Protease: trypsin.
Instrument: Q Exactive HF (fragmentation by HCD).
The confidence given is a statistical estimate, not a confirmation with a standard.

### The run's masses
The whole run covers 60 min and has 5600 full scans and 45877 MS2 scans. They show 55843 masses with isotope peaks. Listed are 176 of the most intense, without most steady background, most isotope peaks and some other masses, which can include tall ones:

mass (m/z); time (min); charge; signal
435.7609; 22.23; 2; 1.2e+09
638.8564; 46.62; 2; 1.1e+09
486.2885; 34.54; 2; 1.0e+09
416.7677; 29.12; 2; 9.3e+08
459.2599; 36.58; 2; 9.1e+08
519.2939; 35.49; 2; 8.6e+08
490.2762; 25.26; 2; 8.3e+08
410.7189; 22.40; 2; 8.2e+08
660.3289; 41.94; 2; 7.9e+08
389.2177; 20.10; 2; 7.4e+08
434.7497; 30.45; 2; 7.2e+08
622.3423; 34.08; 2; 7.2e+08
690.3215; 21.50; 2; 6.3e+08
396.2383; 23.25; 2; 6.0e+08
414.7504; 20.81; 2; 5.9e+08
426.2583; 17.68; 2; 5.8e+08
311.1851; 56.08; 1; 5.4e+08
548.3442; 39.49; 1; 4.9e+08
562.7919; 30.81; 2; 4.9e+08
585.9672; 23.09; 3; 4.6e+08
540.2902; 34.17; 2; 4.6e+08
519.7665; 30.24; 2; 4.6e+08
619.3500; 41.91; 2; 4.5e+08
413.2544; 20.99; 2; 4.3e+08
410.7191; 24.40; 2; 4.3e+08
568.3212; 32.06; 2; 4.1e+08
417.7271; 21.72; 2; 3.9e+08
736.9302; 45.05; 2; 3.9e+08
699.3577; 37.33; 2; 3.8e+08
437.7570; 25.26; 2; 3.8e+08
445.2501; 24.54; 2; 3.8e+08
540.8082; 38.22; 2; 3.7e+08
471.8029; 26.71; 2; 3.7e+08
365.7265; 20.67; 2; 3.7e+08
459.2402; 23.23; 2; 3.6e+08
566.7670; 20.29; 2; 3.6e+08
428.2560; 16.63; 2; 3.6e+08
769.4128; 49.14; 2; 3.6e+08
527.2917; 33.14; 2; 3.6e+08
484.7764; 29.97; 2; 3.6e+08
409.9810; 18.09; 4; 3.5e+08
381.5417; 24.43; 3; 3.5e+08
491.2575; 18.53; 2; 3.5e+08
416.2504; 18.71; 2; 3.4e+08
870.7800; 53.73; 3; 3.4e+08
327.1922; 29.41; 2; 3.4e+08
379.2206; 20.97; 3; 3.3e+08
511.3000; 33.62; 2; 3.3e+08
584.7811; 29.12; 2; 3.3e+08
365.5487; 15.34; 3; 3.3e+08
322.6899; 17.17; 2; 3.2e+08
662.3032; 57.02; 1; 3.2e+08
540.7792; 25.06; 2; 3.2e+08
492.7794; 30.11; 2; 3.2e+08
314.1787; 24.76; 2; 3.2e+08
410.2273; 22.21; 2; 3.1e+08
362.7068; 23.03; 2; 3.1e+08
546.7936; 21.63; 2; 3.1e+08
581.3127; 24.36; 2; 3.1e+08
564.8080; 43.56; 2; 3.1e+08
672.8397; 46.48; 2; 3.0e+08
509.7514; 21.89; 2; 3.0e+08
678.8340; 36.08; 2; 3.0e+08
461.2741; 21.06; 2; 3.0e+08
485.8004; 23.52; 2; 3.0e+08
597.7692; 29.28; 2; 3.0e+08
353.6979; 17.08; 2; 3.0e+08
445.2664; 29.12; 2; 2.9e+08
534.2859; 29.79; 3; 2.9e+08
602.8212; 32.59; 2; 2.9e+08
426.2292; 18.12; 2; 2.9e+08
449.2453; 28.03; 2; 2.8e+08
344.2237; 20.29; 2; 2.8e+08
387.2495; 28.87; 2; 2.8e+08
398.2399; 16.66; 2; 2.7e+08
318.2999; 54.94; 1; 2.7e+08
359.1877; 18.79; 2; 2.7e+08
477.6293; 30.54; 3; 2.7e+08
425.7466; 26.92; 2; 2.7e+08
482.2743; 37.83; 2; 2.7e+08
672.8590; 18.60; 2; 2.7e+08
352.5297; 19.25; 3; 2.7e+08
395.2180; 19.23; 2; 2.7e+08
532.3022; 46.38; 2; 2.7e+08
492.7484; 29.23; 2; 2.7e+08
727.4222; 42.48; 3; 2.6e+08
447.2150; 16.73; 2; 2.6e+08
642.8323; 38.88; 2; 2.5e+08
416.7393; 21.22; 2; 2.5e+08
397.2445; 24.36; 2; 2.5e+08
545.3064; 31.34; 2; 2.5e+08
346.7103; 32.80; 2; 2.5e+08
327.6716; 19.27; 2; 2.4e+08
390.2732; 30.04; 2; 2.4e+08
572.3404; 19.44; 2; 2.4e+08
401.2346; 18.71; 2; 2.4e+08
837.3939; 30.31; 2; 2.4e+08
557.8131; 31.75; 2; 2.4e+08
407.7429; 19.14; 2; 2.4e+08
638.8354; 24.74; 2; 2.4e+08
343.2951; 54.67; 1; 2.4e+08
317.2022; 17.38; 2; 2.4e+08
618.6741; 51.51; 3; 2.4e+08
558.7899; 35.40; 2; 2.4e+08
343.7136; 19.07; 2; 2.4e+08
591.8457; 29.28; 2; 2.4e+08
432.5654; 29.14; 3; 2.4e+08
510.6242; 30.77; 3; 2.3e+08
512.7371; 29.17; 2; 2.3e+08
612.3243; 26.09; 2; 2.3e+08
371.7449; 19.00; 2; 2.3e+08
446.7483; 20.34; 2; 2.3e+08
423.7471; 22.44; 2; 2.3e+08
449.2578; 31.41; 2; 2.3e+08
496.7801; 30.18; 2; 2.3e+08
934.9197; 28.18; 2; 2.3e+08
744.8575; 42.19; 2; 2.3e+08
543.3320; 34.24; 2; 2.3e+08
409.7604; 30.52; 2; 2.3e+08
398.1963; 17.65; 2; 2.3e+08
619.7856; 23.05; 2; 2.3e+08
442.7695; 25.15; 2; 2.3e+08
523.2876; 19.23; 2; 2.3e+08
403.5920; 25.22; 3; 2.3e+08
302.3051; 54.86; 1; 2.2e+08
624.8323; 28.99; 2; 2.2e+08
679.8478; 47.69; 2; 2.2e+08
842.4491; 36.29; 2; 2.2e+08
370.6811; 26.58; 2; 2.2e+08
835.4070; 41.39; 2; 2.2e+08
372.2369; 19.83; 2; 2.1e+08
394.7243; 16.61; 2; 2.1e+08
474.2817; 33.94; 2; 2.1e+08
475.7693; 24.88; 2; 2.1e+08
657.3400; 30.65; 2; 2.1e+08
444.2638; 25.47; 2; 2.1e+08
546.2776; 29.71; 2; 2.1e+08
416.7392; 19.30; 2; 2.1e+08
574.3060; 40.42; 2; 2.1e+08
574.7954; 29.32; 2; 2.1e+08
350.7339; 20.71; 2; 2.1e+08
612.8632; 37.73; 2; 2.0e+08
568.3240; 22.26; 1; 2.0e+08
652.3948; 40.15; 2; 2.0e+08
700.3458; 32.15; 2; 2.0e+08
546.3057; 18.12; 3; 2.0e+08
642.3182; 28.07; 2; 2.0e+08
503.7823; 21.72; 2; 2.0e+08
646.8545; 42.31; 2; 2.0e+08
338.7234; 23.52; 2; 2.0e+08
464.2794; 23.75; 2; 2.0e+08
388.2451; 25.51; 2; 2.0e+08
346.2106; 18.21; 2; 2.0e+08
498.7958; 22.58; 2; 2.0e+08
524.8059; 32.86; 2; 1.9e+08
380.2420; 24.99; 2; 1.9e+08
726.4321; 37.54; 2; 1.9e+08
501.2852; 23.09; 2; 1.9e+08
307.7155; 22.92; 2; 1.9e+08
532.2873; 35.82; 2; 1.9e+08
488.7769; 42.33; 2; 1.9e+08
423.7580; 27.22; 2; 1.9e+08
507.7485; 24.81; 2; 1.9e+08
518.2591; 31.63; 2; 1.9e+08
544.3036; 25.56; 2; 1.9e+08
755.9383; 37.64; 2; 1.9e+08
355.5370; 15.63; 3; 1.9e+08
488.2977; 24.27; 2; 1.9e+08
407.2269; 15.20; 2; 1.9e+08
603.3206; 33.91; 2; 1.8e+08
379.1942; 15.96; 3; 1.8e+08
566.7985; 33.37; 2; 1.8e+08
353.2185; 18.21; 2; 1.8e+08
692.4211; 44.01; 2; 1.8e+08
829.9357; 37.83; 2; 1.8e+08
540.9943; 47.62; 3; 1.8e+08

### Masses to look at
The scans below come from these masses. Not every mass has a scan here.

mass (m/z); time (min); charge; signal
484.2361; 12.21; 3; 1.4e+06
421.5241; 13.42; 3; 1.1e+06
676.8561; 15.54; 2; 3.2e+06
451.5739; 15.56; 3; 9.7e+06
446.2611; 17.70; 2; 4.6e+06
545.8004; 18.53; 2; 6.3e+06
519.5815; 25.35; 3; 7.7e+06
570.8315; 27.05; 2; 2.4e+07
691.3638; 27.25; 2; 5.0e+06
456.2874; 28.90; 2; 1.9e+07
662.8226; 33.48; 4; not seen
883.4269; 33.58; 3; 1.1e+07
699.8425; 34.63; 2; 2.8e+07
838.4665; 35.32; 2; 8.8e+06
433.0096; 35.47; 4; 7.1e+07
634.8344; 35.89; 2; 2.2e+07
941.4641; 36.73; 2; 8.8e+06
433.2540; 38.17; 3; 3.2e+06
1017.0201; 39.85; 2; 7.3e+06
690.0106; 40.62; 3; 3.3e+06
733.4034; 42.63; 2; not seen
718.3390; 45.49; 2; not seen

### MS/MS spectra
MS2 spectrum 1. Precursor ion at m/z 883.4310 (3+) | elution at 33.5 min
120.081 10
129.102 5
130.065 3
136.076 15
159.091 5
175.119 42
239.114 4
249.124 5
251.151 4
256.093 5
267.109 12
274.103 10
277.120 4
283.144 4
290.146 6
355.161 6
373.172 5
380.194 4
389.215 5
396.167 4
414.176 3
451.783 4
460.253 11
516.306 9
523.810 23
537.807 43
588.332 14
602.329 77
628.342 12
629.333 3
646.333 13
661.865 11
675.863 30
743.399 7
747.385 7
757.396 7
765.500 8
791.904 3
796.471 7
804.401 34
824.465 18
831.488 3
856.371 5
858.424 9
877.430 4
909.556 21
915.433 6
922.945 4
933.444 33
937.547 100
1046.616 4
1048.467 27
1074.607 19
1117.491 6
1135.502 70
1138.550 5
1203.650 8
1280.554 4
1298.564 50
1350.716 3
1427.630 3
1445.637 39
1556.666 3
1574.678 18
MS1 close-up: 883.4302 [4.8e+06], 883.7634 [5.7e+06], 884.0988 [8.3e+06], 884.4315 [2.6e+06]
Explained peaks: 175.119: y(1), 290.146: y(2), 389.215: y(3), 460.253: y(4), 646.333: y(5), 747.385: y(6), 804.401: y(7), 933.444: y(8), 1048.467: y(9), 1135.502: y(10), 1298.564: y(11), 1445.637: y(12), 1574.678: y(13), 856.371: y(14)++, 1138.550: y(19)++, 274.103: b(3), 373.172: b(4), 628.342: b(6), 824.465: b(8), 937.547: b(9), 1074.607: b(10), 537.807: b(10)++, 1203.650: b(11), 602.329: b(11)++, 1350.716: b(12), 675.863: b(12)++, 757.396: b(13)++, 858.424: b(15)++, 922.945: b(16)++, 915.433: y(8)-H2O, 1117.491: y(10)-H2O, 1280.554: y(11)-H2O, 1427.630: y(12)-H2O, 1556.666: y(13)-H2O, 256.093: b(3)-H2O, 355.161: b(4)-H2O, 791.904: b(14)-H2O++, 796.471: a(8), 909.556: a(9), 1046.616: a(10), 877.430: prec-H2O+++, 239.114: internal HE-CO, 249.124: internal EF-CO, 251.151: internal LH, 267.109: internal HE, 277.120: internal EF, 380.194: internal LHE, 396.167: internal HEF-H2O, 414.176: internal HEF, 120.081: imm F, 136.076: imm Y, 159.091: imm W
Peptide matches:
  GDTVVRPVLHEFYSDEGTWAVDR | very strong, 99%

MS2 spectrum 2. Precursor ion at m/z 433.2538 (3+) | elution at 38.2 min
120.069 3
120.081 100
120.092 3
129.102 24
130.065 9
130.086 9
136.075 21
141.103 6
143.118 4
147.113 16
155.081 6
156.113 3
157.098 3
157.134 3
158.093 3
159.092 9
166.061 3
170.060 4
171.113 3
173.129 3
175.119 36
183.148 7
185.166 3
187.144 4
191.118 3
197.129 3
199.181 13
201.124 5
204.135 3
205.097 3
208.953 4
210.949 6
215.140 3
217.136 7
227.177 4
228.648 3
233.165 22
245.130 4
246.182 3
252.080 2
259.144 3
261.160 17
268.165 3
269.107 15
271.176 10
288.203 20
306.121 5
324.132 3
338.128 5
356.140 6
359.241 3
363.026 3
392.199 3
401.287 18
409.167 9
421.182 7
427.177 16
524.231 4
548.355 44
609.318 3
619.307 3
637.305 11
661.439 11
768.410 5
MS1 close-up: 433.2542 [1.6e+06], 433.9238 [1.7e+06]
Explained peaks: 175.119: y(1), 288.203: y(2), 401.287: y(3), 548.355: y(4), 661.439: y(5), 269.107: b(2), 356.140: b(3), 427.177: b(4), 524.231: b(5), 158.093: y(1)-NH3, 271.176: y(2)-NH3, 338.128: b(3)-H2O, 409.167: b(4)-H2O, 619.307: b(6)-H2O, 199.181: internal LI-CO, 227.177: internal LI, 233.165: internal IF-CO, 261.160: internal IF, 120.081: imm F
Peptide matches:
  MHSAPLIFILR | very strong, 99%

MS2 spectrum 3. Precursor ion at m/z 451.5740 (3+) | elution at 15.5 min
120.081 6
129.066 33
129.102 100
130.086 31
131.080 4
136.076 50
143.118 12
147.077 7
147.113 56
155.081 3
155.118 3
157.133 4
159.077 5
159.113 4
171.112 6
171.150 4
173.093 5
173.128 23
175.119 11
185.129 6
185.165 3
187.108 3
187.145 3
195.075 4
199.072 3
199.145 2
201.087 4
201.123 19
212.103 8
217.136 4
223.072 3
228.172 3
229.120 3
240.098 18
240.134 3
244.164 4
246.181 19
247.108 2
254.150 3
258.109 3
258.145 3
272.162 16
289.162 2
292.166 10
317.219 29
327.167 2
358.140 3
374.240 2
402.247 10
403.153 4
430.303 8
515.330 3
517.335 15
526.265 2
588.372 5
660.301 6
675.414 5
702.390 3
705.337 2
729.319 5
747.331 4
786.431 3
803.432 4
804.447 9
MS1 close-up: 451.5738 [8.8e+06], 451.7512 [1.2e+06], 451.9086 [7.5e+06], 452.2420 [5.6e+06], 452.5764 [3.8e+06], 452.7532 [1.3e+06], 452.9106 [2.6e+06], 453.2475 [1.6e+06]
Explained peaks: 147.113: y(1), 246.181: y(2), 317.219: y(3), 159.113: y(3)++, 430.303: y(4), 517.335: y(5), 588.372: y(6), 804.447: y(8), 258.109: b(2), 129.102: y(1)-H2O, 130.086: y(1)-NH3, 228.172: y(2)-H2O, 786.431: y(8)-H2O, 240.098: b(2)-H2O, 660.301: b(5)-H2O, 747.331: b(6)-H2O, 131.080: internal SA-CO, 143.118: internal AV-CO, 157.133: internal IA-CO, 159.077: internal SA, 171.112: internal AV, 173.128: internal SI-CO, 185.129: internal IA, 201.123: internal SI, 240.134: internal KE-H2O, 254.150: internal ASI-H2O, 258.145: internal KE, 272.162: internal ASI, 292.166: internal YK, 136.076: imm Y
Peptide matches:
  EQYKESASIAVK | very strong, 99%

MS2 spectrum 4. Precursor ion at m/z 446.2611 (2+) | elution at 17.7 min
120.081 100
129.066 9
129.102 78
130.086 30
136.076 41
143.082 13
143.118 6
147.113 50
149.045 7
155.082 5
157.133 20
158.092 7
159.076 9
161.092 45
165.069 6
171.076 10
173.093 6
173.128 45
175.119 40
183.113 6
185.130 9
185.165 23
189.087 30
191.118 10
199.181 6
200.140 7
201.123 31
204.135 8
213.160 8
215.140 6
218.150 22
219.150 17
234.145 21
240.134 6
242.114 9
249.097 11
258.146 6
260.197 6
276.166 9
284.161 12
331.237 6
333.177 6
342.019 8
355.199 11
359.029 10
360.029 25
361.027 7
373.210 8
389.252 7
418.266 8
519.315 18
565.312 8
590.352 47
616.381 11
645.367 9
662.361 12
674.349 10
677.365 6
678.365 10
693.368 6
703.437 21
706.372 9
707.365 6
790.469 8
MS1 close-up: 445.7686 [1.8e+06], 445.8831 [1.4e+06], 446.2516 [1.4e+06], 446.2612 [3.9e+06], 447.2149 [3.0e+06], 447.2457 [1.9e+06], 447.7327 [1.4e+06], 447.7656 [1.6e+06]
Explained peaks: 147.113: y(1), 218.150: y(2), 331.237: y(3), 418.266: y(4), 519.315: y(5), 590.352: y(6), 703.437: y(7), 790.469: y(8), 189.087: b(2), 373.210: b(4), 129.102: y(1)-H2O, 130.086: y(1)-NH3, 200.140: y(2)-H2O, 201.123: y(2)-NH3, 171.076: b(2)-H2O, 284.161: b(3)-H2O, 355.199: b(4)-H2O, 161.092: a(2)
Peptide matches:
  TSIATSIAK | very strong, 99%

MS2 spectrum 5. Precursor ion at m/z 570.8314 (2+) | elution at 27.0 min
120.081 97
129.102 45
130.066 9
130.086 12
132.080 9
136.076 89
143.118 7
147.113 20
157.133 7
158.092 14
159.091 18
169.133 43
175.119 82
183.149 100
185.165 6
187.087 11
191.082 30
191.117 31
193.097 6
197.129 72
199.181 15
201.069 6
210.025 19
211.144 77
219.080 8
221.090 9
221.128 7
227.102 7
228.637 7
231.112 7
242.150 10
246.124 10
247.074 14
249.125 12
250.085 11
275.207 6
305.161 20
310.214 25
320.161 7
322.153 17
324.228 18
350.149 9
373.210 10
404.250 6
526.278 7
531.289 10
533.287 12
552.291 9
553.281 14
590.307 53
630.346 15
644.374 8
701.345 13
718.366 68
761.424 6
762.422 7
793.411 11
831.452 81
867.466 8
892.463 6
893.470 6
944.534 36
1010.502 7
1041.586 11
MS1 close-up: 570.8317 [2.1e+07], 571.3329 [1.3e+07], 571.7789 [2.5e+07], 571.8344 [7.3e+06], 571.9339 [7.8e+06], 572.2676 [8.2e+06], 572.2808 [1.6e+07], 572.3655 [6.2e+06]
Explained peaks: 175.119: y(1), 533.287: y(5), 590.307: y(6), 718.366: y(7), 831.452: y(8), 944.534: y(9), 1041.586: y(10), 197.129: b(2), 310.214: b(3), 158.092: y(1)-NH3, 701.345: y(7)-NH3, 169.133: a(2), 324.228: internal PII
Peptide matches:
  VPIIQGGMAVR | very strong, 99%

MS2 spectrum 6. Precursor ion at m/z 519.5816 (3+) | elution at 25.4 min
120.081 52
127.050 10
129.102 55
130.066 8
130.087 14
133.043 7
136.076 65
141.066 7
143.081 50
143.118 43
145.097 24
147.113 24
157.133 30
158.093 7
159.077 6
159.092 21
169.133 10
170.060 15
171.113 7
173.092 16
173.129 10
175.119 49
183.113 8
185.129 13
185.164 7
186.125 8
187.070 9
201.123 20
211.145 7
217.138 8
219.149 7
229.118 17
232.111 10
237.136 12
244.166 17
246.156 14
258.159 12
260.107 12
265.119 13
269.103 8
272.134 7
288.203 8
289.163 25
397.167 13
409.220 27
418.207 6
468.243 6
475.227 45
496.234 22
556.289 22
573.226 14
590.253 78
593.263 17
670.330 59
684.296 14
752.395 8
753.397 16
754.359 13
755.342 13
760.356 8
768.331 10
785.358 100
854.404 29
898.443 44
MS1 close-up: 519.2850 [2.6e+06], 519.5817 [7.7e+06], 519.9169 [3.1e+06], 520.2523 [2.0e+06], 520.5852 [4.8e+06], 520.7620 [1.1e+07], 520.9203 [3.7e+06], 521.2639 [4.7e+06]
Explained peaks: 175.119: y(1), 289.163: y(2), 418.207: y(3), 475.227: y(4), 590.253: y(5), 760.356: y(7), 260.107: b(2), 496.234: b(4), 684.296: b(6), 854.404: b(8), 158.093: y(1)-NH3, 272.134: y(2)-NH3, 573.226: y(5)-NH3, 232.111: a(2), 468.243: a(4), 397.167: internal C[Carbamidomethyl]VH, 133.043: imm C(cam)
Peptide matches:
  VC[Carbamidomethyl]VHMGLGIN[Deamidated]GENR | very strong, 98%

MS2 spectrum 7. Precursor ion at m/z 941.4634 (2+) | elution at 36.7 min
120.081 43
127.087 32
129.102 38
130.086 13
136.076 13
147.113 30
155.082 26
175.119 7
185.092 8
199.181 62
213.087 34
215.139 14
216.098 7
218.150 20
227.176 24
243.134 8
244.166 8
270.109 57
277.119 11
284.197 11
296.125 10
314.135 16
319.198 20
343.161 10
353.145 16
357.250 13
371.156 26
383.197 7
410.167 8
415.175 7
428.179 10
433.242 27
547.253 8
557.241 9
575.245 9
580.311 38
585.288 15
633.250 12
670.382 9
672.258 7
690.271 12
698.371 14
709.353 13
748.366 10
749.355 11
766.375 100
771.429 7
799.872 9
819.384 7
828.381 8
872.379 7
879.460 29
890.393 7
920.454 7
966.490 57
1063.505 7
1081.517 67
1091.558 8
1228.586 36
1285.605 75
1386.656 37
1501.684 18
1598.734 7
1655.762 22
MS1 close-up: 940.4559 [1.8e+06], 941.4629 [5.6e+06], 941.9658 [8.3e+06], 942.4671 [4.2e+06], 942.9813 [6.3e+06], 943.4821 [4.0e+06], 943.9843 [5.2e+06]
Explained peaks: none
Peptide matches: unassigned

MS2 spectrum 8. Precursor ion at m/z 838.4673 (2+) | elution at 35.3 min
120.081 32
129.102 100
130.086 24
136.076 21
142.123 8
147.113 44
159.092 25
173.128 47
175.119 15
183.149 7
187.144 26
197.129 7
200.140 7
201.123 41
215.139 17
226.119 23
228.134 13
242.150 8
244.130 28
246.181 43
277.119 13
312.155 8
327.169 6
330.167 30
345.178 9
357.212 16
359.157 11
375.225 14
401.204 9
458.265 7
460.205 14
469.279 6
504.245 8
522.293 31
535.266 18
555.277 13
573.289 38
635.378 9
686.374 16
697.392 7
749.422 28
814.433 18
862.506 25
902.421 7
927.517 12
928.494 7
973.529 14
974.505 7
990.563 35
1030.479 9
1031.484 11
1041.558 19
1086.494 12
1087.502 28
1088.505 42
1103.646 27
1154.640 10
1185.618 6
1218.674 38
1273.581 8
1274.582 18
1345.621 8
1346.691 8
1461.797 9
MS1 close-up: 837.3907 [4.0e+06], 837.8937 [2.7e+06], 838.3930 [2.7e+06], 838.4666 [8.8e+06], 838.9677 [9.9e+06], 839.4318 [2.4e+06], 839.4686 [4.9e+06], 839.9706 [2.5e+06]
Explained peaks: 147.113: y(1), 246.181: y(2), 375.225: y(3), 522.293: y(4), 635.378: y(5), 749.422: y(6), 862.506: y(7), 990.563: y(8), 1103.646: y(9), 1218.674: y(10), 1461.797: y(12), 215.139: b(2), 330.167: b(3), 458.265: b(4), 573.289: b(5), 686.374: b(6), 814.433: b(7), 927.517: b(8), 1041.558: b(9), 1154.640: b(10), 129.102: y(1)-H2O, 130.086: y(1)-NH3, 357.212: y(3)-H2O, 973.529: y(8)-NH3, 197.129: b(2)-H2O, 312.155: b(3)-H2O, 555.277: b(5)-H2O, 187.144: a(2), 200.140: internal IN-CO, 228.134: internal IN, 242.150: internal IQ, 244.130: internal DK, 277.119: internal FE, 327.169: internal TDK-H2O, 345.178: internal TDK, 359.157: internal DKD, 460.205: internal TDKD, 469.279: internal IQIN, 504.245: internal NIFE, 120.081: imm F
Peptide matches:
  ITDKDIQINIFEVK | very strong, 99%

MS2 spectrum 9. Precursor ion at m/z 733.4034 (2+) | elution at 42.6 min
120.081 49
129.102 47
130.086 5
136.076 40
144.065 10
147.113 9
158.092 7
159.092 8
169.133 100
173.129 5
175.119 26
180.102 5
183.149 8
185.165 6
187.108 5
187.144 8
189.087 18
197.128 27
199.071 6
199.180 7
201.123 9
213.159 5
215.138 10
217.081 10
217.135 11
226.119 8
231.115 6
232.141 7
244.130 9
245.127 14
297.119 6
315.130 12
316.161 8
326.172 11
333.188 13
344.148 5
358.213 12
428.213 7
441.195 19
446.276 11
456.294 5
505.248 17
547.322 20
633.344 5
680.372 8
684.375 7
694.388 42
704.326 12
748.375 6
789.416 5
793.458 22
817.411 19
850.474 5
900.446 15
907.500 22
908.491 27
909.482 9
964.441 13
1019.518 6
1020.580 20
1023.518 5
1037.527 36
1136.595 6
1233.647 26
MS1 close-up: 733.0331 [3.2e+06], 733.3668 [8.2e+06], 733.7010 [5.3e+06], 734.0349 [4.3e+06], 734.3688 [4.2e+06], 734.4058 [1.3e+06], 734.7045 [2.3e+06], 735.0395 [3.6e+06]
Explained peaks: 175.119: y(1), 680.372: y(6), 793.458: y(7), 850.474: y(8), 907.500: y(9), 1020.580: y(10), 158.092: y(1)-NH3, 245.127: y(2)-NH3, 315.130: b(4)-H2O, 428.213: b(5)-H2O, 120.081: imm F
Peptide matches:
  SGSTILGGILFGTSR | strong, 90%

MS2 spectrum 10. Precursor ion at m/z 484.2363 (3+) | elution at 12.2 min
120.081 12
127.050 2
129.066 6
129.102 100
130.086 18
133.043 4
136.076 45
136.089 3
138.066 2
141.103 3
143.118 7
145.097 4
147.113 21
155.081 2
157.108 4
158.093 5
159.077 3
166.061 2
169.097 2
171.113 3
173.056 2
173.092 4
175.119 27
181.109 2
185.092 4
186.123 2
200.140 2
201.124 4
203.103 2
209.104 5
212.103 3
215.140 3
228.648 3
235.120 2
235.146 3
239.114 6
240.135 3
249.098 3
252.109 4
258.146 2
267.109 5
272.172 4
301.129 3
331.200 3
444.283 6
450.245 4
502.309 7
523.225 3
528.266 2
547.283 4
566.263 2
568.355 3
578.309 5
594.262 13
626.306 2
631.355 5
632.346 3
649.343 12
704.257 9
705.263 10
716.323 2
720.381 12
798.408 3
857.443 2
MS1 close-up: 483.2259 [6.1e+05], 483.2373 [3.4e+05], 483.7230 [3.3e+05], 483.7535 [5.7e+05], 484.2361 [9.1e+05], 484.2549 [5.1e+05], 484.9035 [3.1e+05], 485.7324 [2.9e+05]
Explained peaks: 175.119: y(1), 450.245: y(4), 578.309: y(5), 649.343: y(6), 720.381: y(7), 857.443: y(8), 267.109: b(2), 523.225: b(5), 594.262: b(6), 157.108: y(1)-H2O, 158.093: y(1)-NH3, 249.098: b(2)-H2O, 239.114: a(2), 120.081: imm F
Peptide matches:
  HEQGAAHAAQGFAR | very strong, 99%

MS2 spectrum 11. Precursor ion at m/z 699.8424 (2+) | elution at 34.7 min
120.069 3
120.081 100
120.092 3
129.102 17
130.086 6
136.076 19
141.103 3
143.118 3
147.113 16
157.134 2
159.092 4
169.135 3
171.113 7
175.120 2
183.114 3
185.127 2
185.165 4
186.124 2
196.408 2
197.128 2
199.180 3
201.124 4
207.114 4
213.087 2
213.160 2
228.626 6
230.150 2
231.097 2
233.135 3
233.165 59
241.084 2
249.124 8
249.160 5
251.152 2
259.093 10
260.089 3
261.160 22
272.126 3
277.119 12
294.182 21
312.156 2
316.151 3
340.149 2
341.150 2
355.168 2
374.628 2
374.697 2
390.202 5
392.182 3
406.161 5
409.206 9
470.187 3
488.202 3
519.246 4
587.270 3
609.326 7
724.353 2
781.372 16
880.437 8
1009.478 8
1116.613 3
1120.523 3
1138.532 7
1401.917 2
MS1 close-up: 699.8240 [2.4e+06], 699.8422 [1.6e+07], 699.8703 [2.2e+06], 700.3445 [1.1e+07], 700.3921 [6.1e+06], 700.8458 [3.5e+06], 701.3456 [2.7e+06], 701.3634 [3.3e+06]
Explained peaks: 147.113: y(1), 294.182: y(2), 409.206: y(3), 609.326: y(5), 724.353: y(6), 781.372: y(7), 880.437: y(8), 1009.478: y(9), 1138.532: y(10), 261.160: b(2), 390.202: b(3), 519.246: b(4), 129.102: y(1)-H2O, 130.086: y(1)-NH3, 392.182: y(3)-NH3, 1120.523: y(10)-H2O, 233.165: a(2), 183.114: internal SI-H2O, 201.124: internal SI, 231.097: internal EE-CO, 241.084: internal EE-H2O, 249.124: internal FE-CO, 259.093: internal EE, 260.089: internal GDS, 272.126: internal VGD, 277.119: internal FE, 316.151: internal DSI, 406.161: internal FEE, 120.081: imm F
Peptide matches:
  LFEEVGDSIDFK | very strong, 99%

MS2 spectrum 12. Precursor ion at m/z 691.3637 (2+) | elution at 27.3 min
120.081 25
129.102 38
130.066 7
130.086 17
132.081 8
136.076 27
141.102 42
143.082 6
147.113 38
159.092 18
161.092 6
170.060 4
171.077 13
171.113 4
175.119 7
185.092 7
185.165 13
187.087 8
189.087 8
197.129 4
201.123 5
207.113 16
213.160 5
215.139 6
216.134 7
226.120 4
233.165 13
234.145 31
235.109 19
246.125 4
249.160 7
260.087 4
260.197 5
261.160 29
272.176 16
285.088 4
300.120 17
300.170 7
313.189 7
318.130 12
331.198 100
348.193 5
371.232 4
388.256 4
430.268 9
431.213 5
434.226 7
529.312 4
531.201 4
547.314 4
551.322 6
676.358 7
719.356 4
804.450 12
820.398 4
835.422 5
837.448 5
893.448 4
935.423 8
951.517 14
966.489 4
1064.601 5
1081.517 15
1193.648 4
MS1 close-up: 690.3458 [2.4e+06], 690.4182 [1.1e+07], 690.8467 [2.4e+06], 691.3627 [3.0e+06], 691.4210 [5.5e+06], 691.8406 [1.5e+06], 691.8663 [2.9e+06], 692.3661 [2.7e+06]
Explained peaks: 147.113: y(1), 234.145: y(2), 434.226: y(4), 547.314: y(5), 676.358: y(6), 804.450: y(7), 951.517: y(8), 1064.601: y(9), 1193.648: y(10), 189.087: b(2), 318.130: b(3), 431.213: b(4), 835.422: b(7), 129.102: y(1)-H2O, 130.086: y(1)-NH3, 216.134: y(2)-H2O, 171.077: b(2)-H2O, 300.120: b(3)-H2O, 161.092: a(2), 371.232: internal KEI, 120.081: imm F
Peptide matches:
  STELFKEIAESK | very strong, 99%
Likely co-fragmented peptide: IWDETNAYQIK/2 at m/z 690.84, with 260.197: y(2), 300.170: b(2), 388.256: y(3), 551.322: y(4), 837.448: y(7), 966.489: y(8), 1081.517: y(9)

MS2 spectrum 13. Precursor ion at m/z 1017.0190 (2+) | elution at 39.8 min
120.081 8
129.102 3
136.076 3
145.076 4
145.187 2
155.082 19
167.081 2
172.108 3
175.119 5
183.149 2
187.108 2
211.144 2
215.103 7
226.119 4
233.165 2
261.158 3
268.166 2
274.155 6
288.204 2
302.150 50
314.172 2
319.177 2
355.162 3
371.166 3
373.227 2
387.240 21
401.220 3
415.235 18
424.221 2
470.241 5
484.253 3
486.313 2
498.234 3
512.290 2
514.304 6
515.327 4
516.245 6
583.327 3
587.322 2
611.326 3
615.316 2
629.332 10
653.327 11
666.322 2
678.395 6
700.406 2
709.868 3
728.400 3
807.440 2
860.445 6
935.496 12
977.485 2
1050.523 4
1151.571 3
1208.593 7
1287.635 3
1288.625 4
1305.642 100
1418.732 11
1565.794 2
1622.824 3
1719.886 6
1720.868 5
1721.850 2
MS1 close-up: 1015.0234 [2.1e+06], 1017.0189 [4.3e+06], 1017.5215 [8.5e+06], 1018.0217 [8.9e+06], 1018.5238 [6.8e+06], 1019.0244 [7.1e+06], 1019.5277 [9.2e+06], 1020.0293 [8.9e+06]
Explained peaks: 175.119: y(1), 288.204: y(2), 515.327: y(5), 678.395: y(6), 807.440: y(7), 935.496: y(8), 1050.523: y(9), 1151.571: y(10), 1208.593: y(11), 1305.642: y(12), 653.327: y(12)++, 1418.732: y(13), 709.868: y(13)++, 1565.794: y(14), 1622.824: y(15), 1719.886: y(16), 860.445: y(16)++, 215.103: b(2), 314.172: b(3), 615.316: b(6), 728.400: b(7), 1287.635: y(12)-H2O, 1288.625: y(12)-NH3, 187.108: a(2), 587.322: a(6), 700.406: a(7), 155.082: internal PG, 183.149: internal LP-CO, 211.144: internal LP, 268.166: internal LPG, 302.150: internal PGF, 401.220: internal VPGF, 415.235: internal PGFL, 512.290: internal PGFLP, 120.081: imm F, 136.076: imm Y
Peptide matches:
  VDVPGFLPGTDQEYGGIIR | very strong, 99%

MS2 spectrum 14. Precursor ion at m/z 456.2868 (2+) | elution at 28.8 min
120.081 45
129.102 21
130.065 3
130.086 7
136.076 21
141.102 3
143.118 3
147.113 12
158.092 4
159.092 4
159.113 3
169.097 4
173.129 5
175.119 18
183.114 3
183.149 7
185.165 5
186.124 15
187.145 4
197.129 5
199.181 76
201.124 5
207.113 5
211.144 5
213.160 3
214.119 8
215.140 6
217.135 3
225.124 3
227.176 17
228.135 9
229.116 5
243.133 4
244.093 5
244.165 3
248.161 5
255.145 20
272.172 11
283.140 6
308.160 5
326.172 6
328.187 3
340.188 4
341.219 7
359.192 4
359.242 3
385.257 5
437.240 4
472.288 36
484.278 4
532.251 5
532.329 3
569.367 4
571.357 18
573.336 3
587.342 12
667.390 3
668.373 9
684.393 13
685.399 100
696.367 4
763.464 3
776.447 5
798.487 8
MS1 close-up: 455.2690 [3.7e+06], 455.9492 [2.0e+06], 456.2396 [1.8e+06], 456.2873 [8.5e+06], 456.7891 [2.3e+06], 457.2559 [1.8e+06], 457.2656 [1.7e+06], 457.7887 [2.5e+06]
Explained peaks: 175.119: y(1), 272.172: y(2), 472.288: y(4), 571.357: y(5), 685.399: y(6), 798.487: y(7), 227.176: b(2), 341.219: b(3), 158.092: y(1)-NH3, 255.145: y(2)-NH3, 228.135: y(4)-NH3++, 667.390: y(6)-H2O, 668.373: y(6)-NH3, 199.181: a(2), 173.129: internal LS-CO, 183.114: internal LS-H2O, 185.165: internal VL-CO, 186.124: internal NV-CO, 201.124: internal LS, 213.160: internal VL, 214.119: internal NV
Peptide matches:
  ILNVLSPR | strong, 90%

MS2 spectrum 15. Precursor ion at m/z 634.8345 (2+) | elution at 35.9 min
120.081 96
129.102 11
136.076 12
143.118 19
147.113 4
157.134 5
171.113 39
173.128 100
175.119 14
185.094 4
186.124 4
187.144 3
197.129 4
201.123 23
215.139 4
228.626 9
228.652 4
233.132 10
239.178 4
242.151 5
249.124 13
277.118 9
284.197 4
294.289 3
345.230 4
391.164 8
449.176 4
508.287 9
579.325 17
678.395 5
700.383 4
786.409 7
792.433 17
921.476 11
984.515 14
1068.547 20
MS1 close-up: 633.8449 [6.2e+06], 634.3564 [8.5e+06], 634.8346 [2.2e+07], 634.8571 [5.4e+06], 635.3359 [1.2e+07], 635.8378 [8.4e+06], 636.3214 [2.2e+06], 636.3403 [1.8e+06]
Explained peaks: 175.119: y(1), 345.230: y(3), 508.287: y(4), 579.325: y(5), 678.395: y(6), 792.433: y(7), 921.476: y(8), 1068.547: y(9), 201.123: b(2), 173.128: a(2), 143.118: internal VA-CO, 171.113: internal VA, 249.124: internal FE-CO, 277.118: internal FE, 391.164: internal FEN, 120.081: imm F, 136.076: imm Y
Peptide matches:
  SIFENVAYGLR | very strong, 99%

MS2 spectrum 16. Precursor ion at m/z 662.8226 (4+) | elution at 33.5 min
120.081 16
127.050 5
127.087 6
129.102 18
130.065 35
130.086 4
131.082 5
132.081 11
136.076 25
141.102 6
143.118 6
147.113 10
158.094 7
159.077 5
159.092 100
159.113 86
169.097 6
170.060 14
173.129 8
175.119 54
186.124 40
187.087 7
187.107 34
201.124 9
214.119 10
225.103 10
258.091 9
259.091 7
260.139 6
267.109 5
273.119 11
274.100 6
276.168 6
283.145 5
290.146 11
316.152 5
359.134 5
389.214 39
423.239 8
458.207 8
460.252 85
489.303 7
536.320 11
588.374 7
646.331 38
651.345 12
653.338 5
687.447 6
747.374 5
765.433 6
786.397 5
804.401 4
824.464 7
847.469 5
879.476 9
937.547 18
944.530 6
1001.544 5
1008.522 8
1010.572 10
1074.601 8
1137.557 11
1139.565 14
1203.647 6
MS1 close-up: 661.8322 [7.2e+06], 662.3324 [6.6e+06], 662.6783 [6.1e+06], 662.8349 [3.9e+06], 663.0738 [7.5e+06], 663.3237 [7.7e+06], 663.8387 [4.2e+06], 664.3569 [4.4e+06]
The same neutral mass as scan 1, at another charge and at about the same time. Recurring here: scan 1's b(11), y(1), y(2), y(3), y(4), y(5), y(6) and y(7).
Explained peaks: 175.119: y(1), 290.146: y(2), 389.214: y(3), 460.252: y(4), 646.331: y(5), 747.374: y(6), 804.401: y(7), 274.100: b(3), 824.464: b(8), 937.547: b(9), 1074.601: b(10), 1203.647: b(11), 158.094: y(1)-NH3, 273.119: y(2)-NH3, 786.397: y(7)-H2O, 131.082: internal GT-CO, 159.077: internal GT, 173.129: internal TV-CO, 201.124: internal TV, 267.109: internal HE, 316.152: internal DTV, 120.081: imm F, 136.076: imm Y, 159.092: imm W
Peptide matches:
  GDTVVRPVLHEFYSDEGTWAVDR | very strong, 99%
Likely co-fragmented peptide: NVPC[Carbamidomethyl]TVIEAGPC[Carbamidomethyl]VVTQIK/3 at m/z 662.34, with 147.113: y(1), 214.119: b(2), 489.303: y(4), 588.374: y(5), 847.469: y(7), 1001.544: y(9)

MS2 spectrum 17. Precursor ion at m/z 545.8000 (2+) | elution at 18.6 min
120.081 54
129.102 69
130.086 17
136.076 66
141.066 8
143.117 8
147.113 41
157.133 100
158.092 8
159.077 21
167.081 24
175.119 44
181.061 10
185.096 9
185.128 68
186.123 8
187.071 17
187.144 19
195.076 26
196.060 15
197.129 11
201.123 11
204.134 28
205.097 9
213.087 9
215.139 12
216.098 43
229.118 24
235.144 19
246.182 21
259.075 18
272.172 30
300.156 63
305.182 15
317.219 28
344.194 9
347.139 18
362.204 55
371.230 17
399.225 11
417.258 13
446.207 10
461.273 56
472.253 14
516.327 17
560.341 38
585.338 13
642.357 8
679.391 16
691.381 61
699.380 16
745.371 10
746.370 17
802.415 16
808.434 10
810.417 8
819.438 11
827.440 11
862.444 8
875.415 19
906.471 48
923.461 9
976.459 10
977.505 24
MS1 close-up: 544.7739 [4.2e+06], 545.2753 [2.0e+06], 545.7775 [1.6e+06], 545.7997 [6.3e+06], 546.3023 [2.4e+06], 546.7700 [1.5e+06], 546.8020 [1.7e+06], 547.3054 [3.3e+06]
Explained peaks: 147.113: y(1), 204.134: y(2), 305.182: y(3), 362.204: y(4), 461.273: y(5), 560.341: y(6), 691.381: y(7), 819.438: y(8), 906.471: y(9), 977.505: y(10), 185.128: b(2), 129.102: y(1)-H2O, 130.086: y(1)-NH3, 186.123: y(2)-H2O, 344.194: y(4)-H2O, 802.415: y(8)-NH3, 157.133: a(2), 216.098: internal GTG, 347.139: internal SQM, 446.207: internal SQMV
Peptide matches:
  LASQMVVGTGK | very strong, 99%

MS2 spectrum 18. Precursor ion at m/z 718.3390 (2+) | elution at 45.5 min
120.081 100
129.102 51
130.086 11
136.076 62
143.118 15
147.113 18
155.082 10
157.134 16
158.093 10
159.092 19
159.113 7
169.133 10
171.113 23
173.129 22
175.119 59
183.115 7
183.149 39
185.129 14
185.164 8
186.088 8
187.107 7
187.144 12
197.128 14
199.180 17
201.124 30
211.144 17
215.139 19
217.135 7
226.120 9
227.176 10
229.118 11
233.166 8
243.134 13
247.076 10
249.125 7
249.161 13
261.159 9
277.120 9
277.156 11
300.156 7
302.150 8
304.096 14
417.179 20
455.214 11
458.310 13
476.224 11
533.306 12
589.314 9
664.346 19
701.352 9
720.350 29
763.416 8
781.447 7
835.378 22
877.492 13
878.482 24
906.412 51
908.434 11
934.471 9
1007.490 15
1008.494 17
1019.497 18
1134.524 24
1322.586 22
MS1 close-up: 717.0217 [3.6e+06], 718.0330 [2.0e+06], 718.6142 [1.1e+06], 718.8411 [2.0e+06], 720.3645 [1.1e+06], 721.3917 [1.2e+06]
Explained peaks: 175.119: y(1), 476.224: y(3), 589.314: y(4), 720.350: y(5), 835.378: y(6), 906.412: y(7), 1019.497: y(8), 1134.524: y(9), 1322.586: y(11), 171.113: b(2), 302.150: b(3), 417.179: b(4), 158.093: y(1)-NH3, 143.118: a(2), 300.156: internal DIA, 304.096: internal GMD, 159.092: imm W
Peptide matches:
  IGMDIADMIWDR | moderate, 75%

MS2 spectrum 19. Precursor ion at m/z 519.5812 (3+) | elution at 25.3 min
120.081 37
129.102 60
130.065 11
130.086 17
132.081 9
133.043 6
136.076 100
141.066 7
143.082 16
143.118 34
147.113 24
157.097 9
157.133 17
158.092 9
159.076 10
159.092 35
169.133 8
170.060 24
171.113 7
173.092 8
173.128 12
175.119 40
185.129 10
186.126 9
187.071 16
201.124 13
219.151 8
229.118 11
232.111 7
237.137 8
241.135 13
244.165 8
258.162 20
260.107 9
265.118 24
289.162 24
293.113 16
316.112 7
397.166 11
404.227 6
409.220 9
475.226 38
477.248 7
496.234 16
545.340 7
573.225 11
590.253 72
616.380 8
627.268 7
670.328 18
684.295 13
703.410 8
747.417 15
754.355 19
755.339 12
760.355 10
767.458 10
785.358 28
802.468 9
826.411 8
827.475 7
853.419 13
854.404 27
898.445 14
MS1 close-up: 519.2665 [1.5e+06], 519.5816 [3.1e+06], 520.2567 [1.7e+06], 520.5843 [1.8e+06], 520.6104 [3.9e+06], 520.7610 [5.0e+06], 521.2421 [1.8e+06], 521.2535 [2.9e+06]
The same precursor as scan 6 and at about the same time. The peaks in common include scan 6's b(4), b(6), b(8), y(1), y(2), y(4), y(5) and y(7).
Explained peaks: 175.119: y(1), 289.162: y(2), 475.226: y(4), 590.253: y(5), 760.355: y(7), 260.107: b(2), 496.234: b(4), 684.295: b(6), 854.404: b(8), 158.092: y(1)-NH3, 573.225: y(5)-NH3, 232.111: a(2), 826.411: a(8), 397.166: internal C[Carbamidomethyl]VH, 133.043: imm C(cam)
Peptide matches:
  VC[Carbamidomethyl]VHMGLGIN[Deamidated]GENR | very strong, 98%

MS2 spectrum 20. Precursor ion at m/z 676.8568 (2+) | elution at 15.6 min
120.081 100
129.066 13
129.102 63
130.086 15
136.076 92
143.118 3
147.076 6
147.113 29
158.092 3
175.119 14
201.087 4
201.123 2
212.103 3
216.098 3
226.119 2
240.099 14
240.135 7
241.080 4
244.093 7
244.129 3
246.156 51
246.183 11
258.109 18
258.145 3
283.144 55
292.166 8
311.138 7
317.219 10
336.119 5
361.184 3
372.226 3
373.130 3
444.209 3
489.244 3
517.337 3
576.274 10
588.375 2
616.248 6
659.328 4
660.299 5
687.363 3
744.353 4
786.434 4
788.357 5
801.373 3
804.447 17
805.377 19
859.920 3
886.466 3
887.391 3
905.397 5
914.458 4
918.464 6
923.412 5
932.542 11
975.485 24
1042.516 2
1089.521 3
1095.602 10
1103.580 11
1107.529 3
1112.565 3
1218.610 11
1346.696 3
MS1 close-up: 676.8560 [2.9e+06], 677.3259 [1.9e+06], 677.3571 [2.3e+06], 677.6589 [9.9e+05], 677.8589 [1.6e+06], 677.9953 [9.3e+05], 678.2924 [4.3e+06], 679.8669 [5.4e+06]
The same neutral mass as scan 3, at another charge and at about the same time. Shared peaks include that scan's b(2), y(1), y(2), y(3), y(5), y(6) and y(8).
Explained peaks: 147.113: y(1), 246.183: y(2), 317.219: y(3), 517.337: y(5), 588.375: y(6), 804.447: y(8), 932.542: y(9), 1095.602: y(10), 258.109: b(2), 923.412: b(8), 1107.529: b(10), 129.102: y(1)-H2O, 130.086: y(1)-NH3, 786.434: y(8)-H2O, 240.099: b(2)-H2O, 241.080: b(2)-NH3, 660.299: b(5)-H2O, 905.397: b(8)-H2O, 1089.521: b(10)-H2O, 136.076: imm Y
Peptide matches:
  EQYKESASIAVK | very strong, 99%

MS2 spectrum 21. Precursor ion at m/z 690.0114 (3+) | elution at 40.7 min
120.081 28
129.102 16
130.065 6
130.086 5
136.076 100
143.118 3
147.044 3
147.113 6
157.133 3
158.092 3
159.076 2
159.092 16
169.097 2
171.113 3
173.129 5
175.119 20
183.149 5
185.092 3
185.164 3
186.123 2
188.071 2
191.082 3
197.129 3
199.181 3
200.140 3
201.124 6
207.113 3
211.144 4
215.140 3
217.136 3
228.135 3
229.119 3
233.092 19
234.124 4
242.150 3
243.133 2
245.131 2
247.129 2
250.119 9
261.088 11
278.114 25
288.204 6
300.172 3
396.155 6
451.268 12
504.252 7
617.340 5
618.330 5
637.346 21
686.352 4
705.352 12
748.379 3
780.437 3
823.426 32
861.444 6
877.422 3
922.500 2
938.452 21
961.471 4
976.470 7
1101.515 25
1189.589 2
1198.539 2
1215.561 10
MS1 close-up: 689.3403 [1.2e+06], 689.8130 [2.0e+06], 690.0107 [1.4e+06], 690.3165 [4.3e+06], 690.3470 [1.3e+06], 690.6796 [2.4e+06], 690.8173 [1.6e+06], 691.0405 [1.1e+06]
Explained peaks: 175.119: y(1), 504.252: y(4), 617.340: y(5), 748.379: y(6), 877.422: y(7), 976.470: y(16)++, 618.330: b(5), 961.471: b(8), 1189.589: b(10), 158.092: y(1)-NH3, 300.172: y(5)-H2O++, 234.124: a(2), 120.081: imm F
Peptide matches:
  NFSIRVDEVEEMLTNNR selected as M+2 | strong, 85%

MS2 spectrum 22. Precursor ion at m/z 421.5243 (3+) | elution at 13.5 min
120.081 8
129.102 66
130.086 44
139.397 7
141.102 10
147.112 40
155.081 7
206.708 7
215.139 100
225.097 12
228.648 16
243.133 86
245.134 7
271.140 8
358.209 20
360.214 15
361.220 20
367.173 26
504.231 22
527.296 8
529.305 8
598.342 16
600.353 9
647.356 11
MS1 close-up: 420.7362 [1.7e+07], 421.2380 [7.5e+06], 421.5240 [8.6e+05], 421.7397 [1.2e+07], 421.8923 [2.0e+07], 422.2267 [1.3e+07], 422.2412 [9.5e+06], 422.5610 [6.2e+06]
Explained peaks: none
Peptide matches: unidentified

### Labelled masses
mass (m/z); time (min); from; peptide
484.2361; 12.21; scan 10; HEQGAAHAAQGFAR
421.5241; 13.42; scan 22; not assigned
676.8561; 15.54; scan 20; EQYKESASIAVK
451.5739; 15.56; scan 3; EQYKESASIAVK
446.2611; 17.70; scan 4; TSIATSIAK
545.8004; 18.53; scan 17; LASQMVVGTGK
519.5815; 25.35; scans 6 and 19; VC[Carbamidomethyl]VHMGLGIN[Deamidated]GENR
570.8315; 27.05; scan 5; VPIIQGGMAVR
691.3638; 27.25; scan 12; STELFKEIAESK
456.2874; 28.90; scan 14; ILNVLSPR
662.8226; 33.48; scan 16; GDTVVRPVLHEFYSDEGTWAVDR
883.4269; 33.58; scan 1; GDTVVRPVLHEFYSDEGTWAVDR
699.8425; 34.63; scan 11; LFEEVGDSIDFK
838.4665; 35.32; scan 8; ITDKDIQINIFEVK
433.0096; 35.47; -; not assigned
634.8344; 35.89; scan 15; SIFENVAYGLR
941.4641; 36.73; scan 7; not assigned
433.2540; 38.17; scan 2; MHSAPLIFILR
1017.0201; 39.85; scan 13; VDVPGFLPGTDQEYGGIIR
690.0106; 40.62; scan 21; NFSIRVDEVEEMLTNNR selected as M+2
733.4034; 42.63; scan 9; SGSTILGGILFGTSR
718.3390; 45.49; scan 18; IGMDIADMIWDR (uncertain)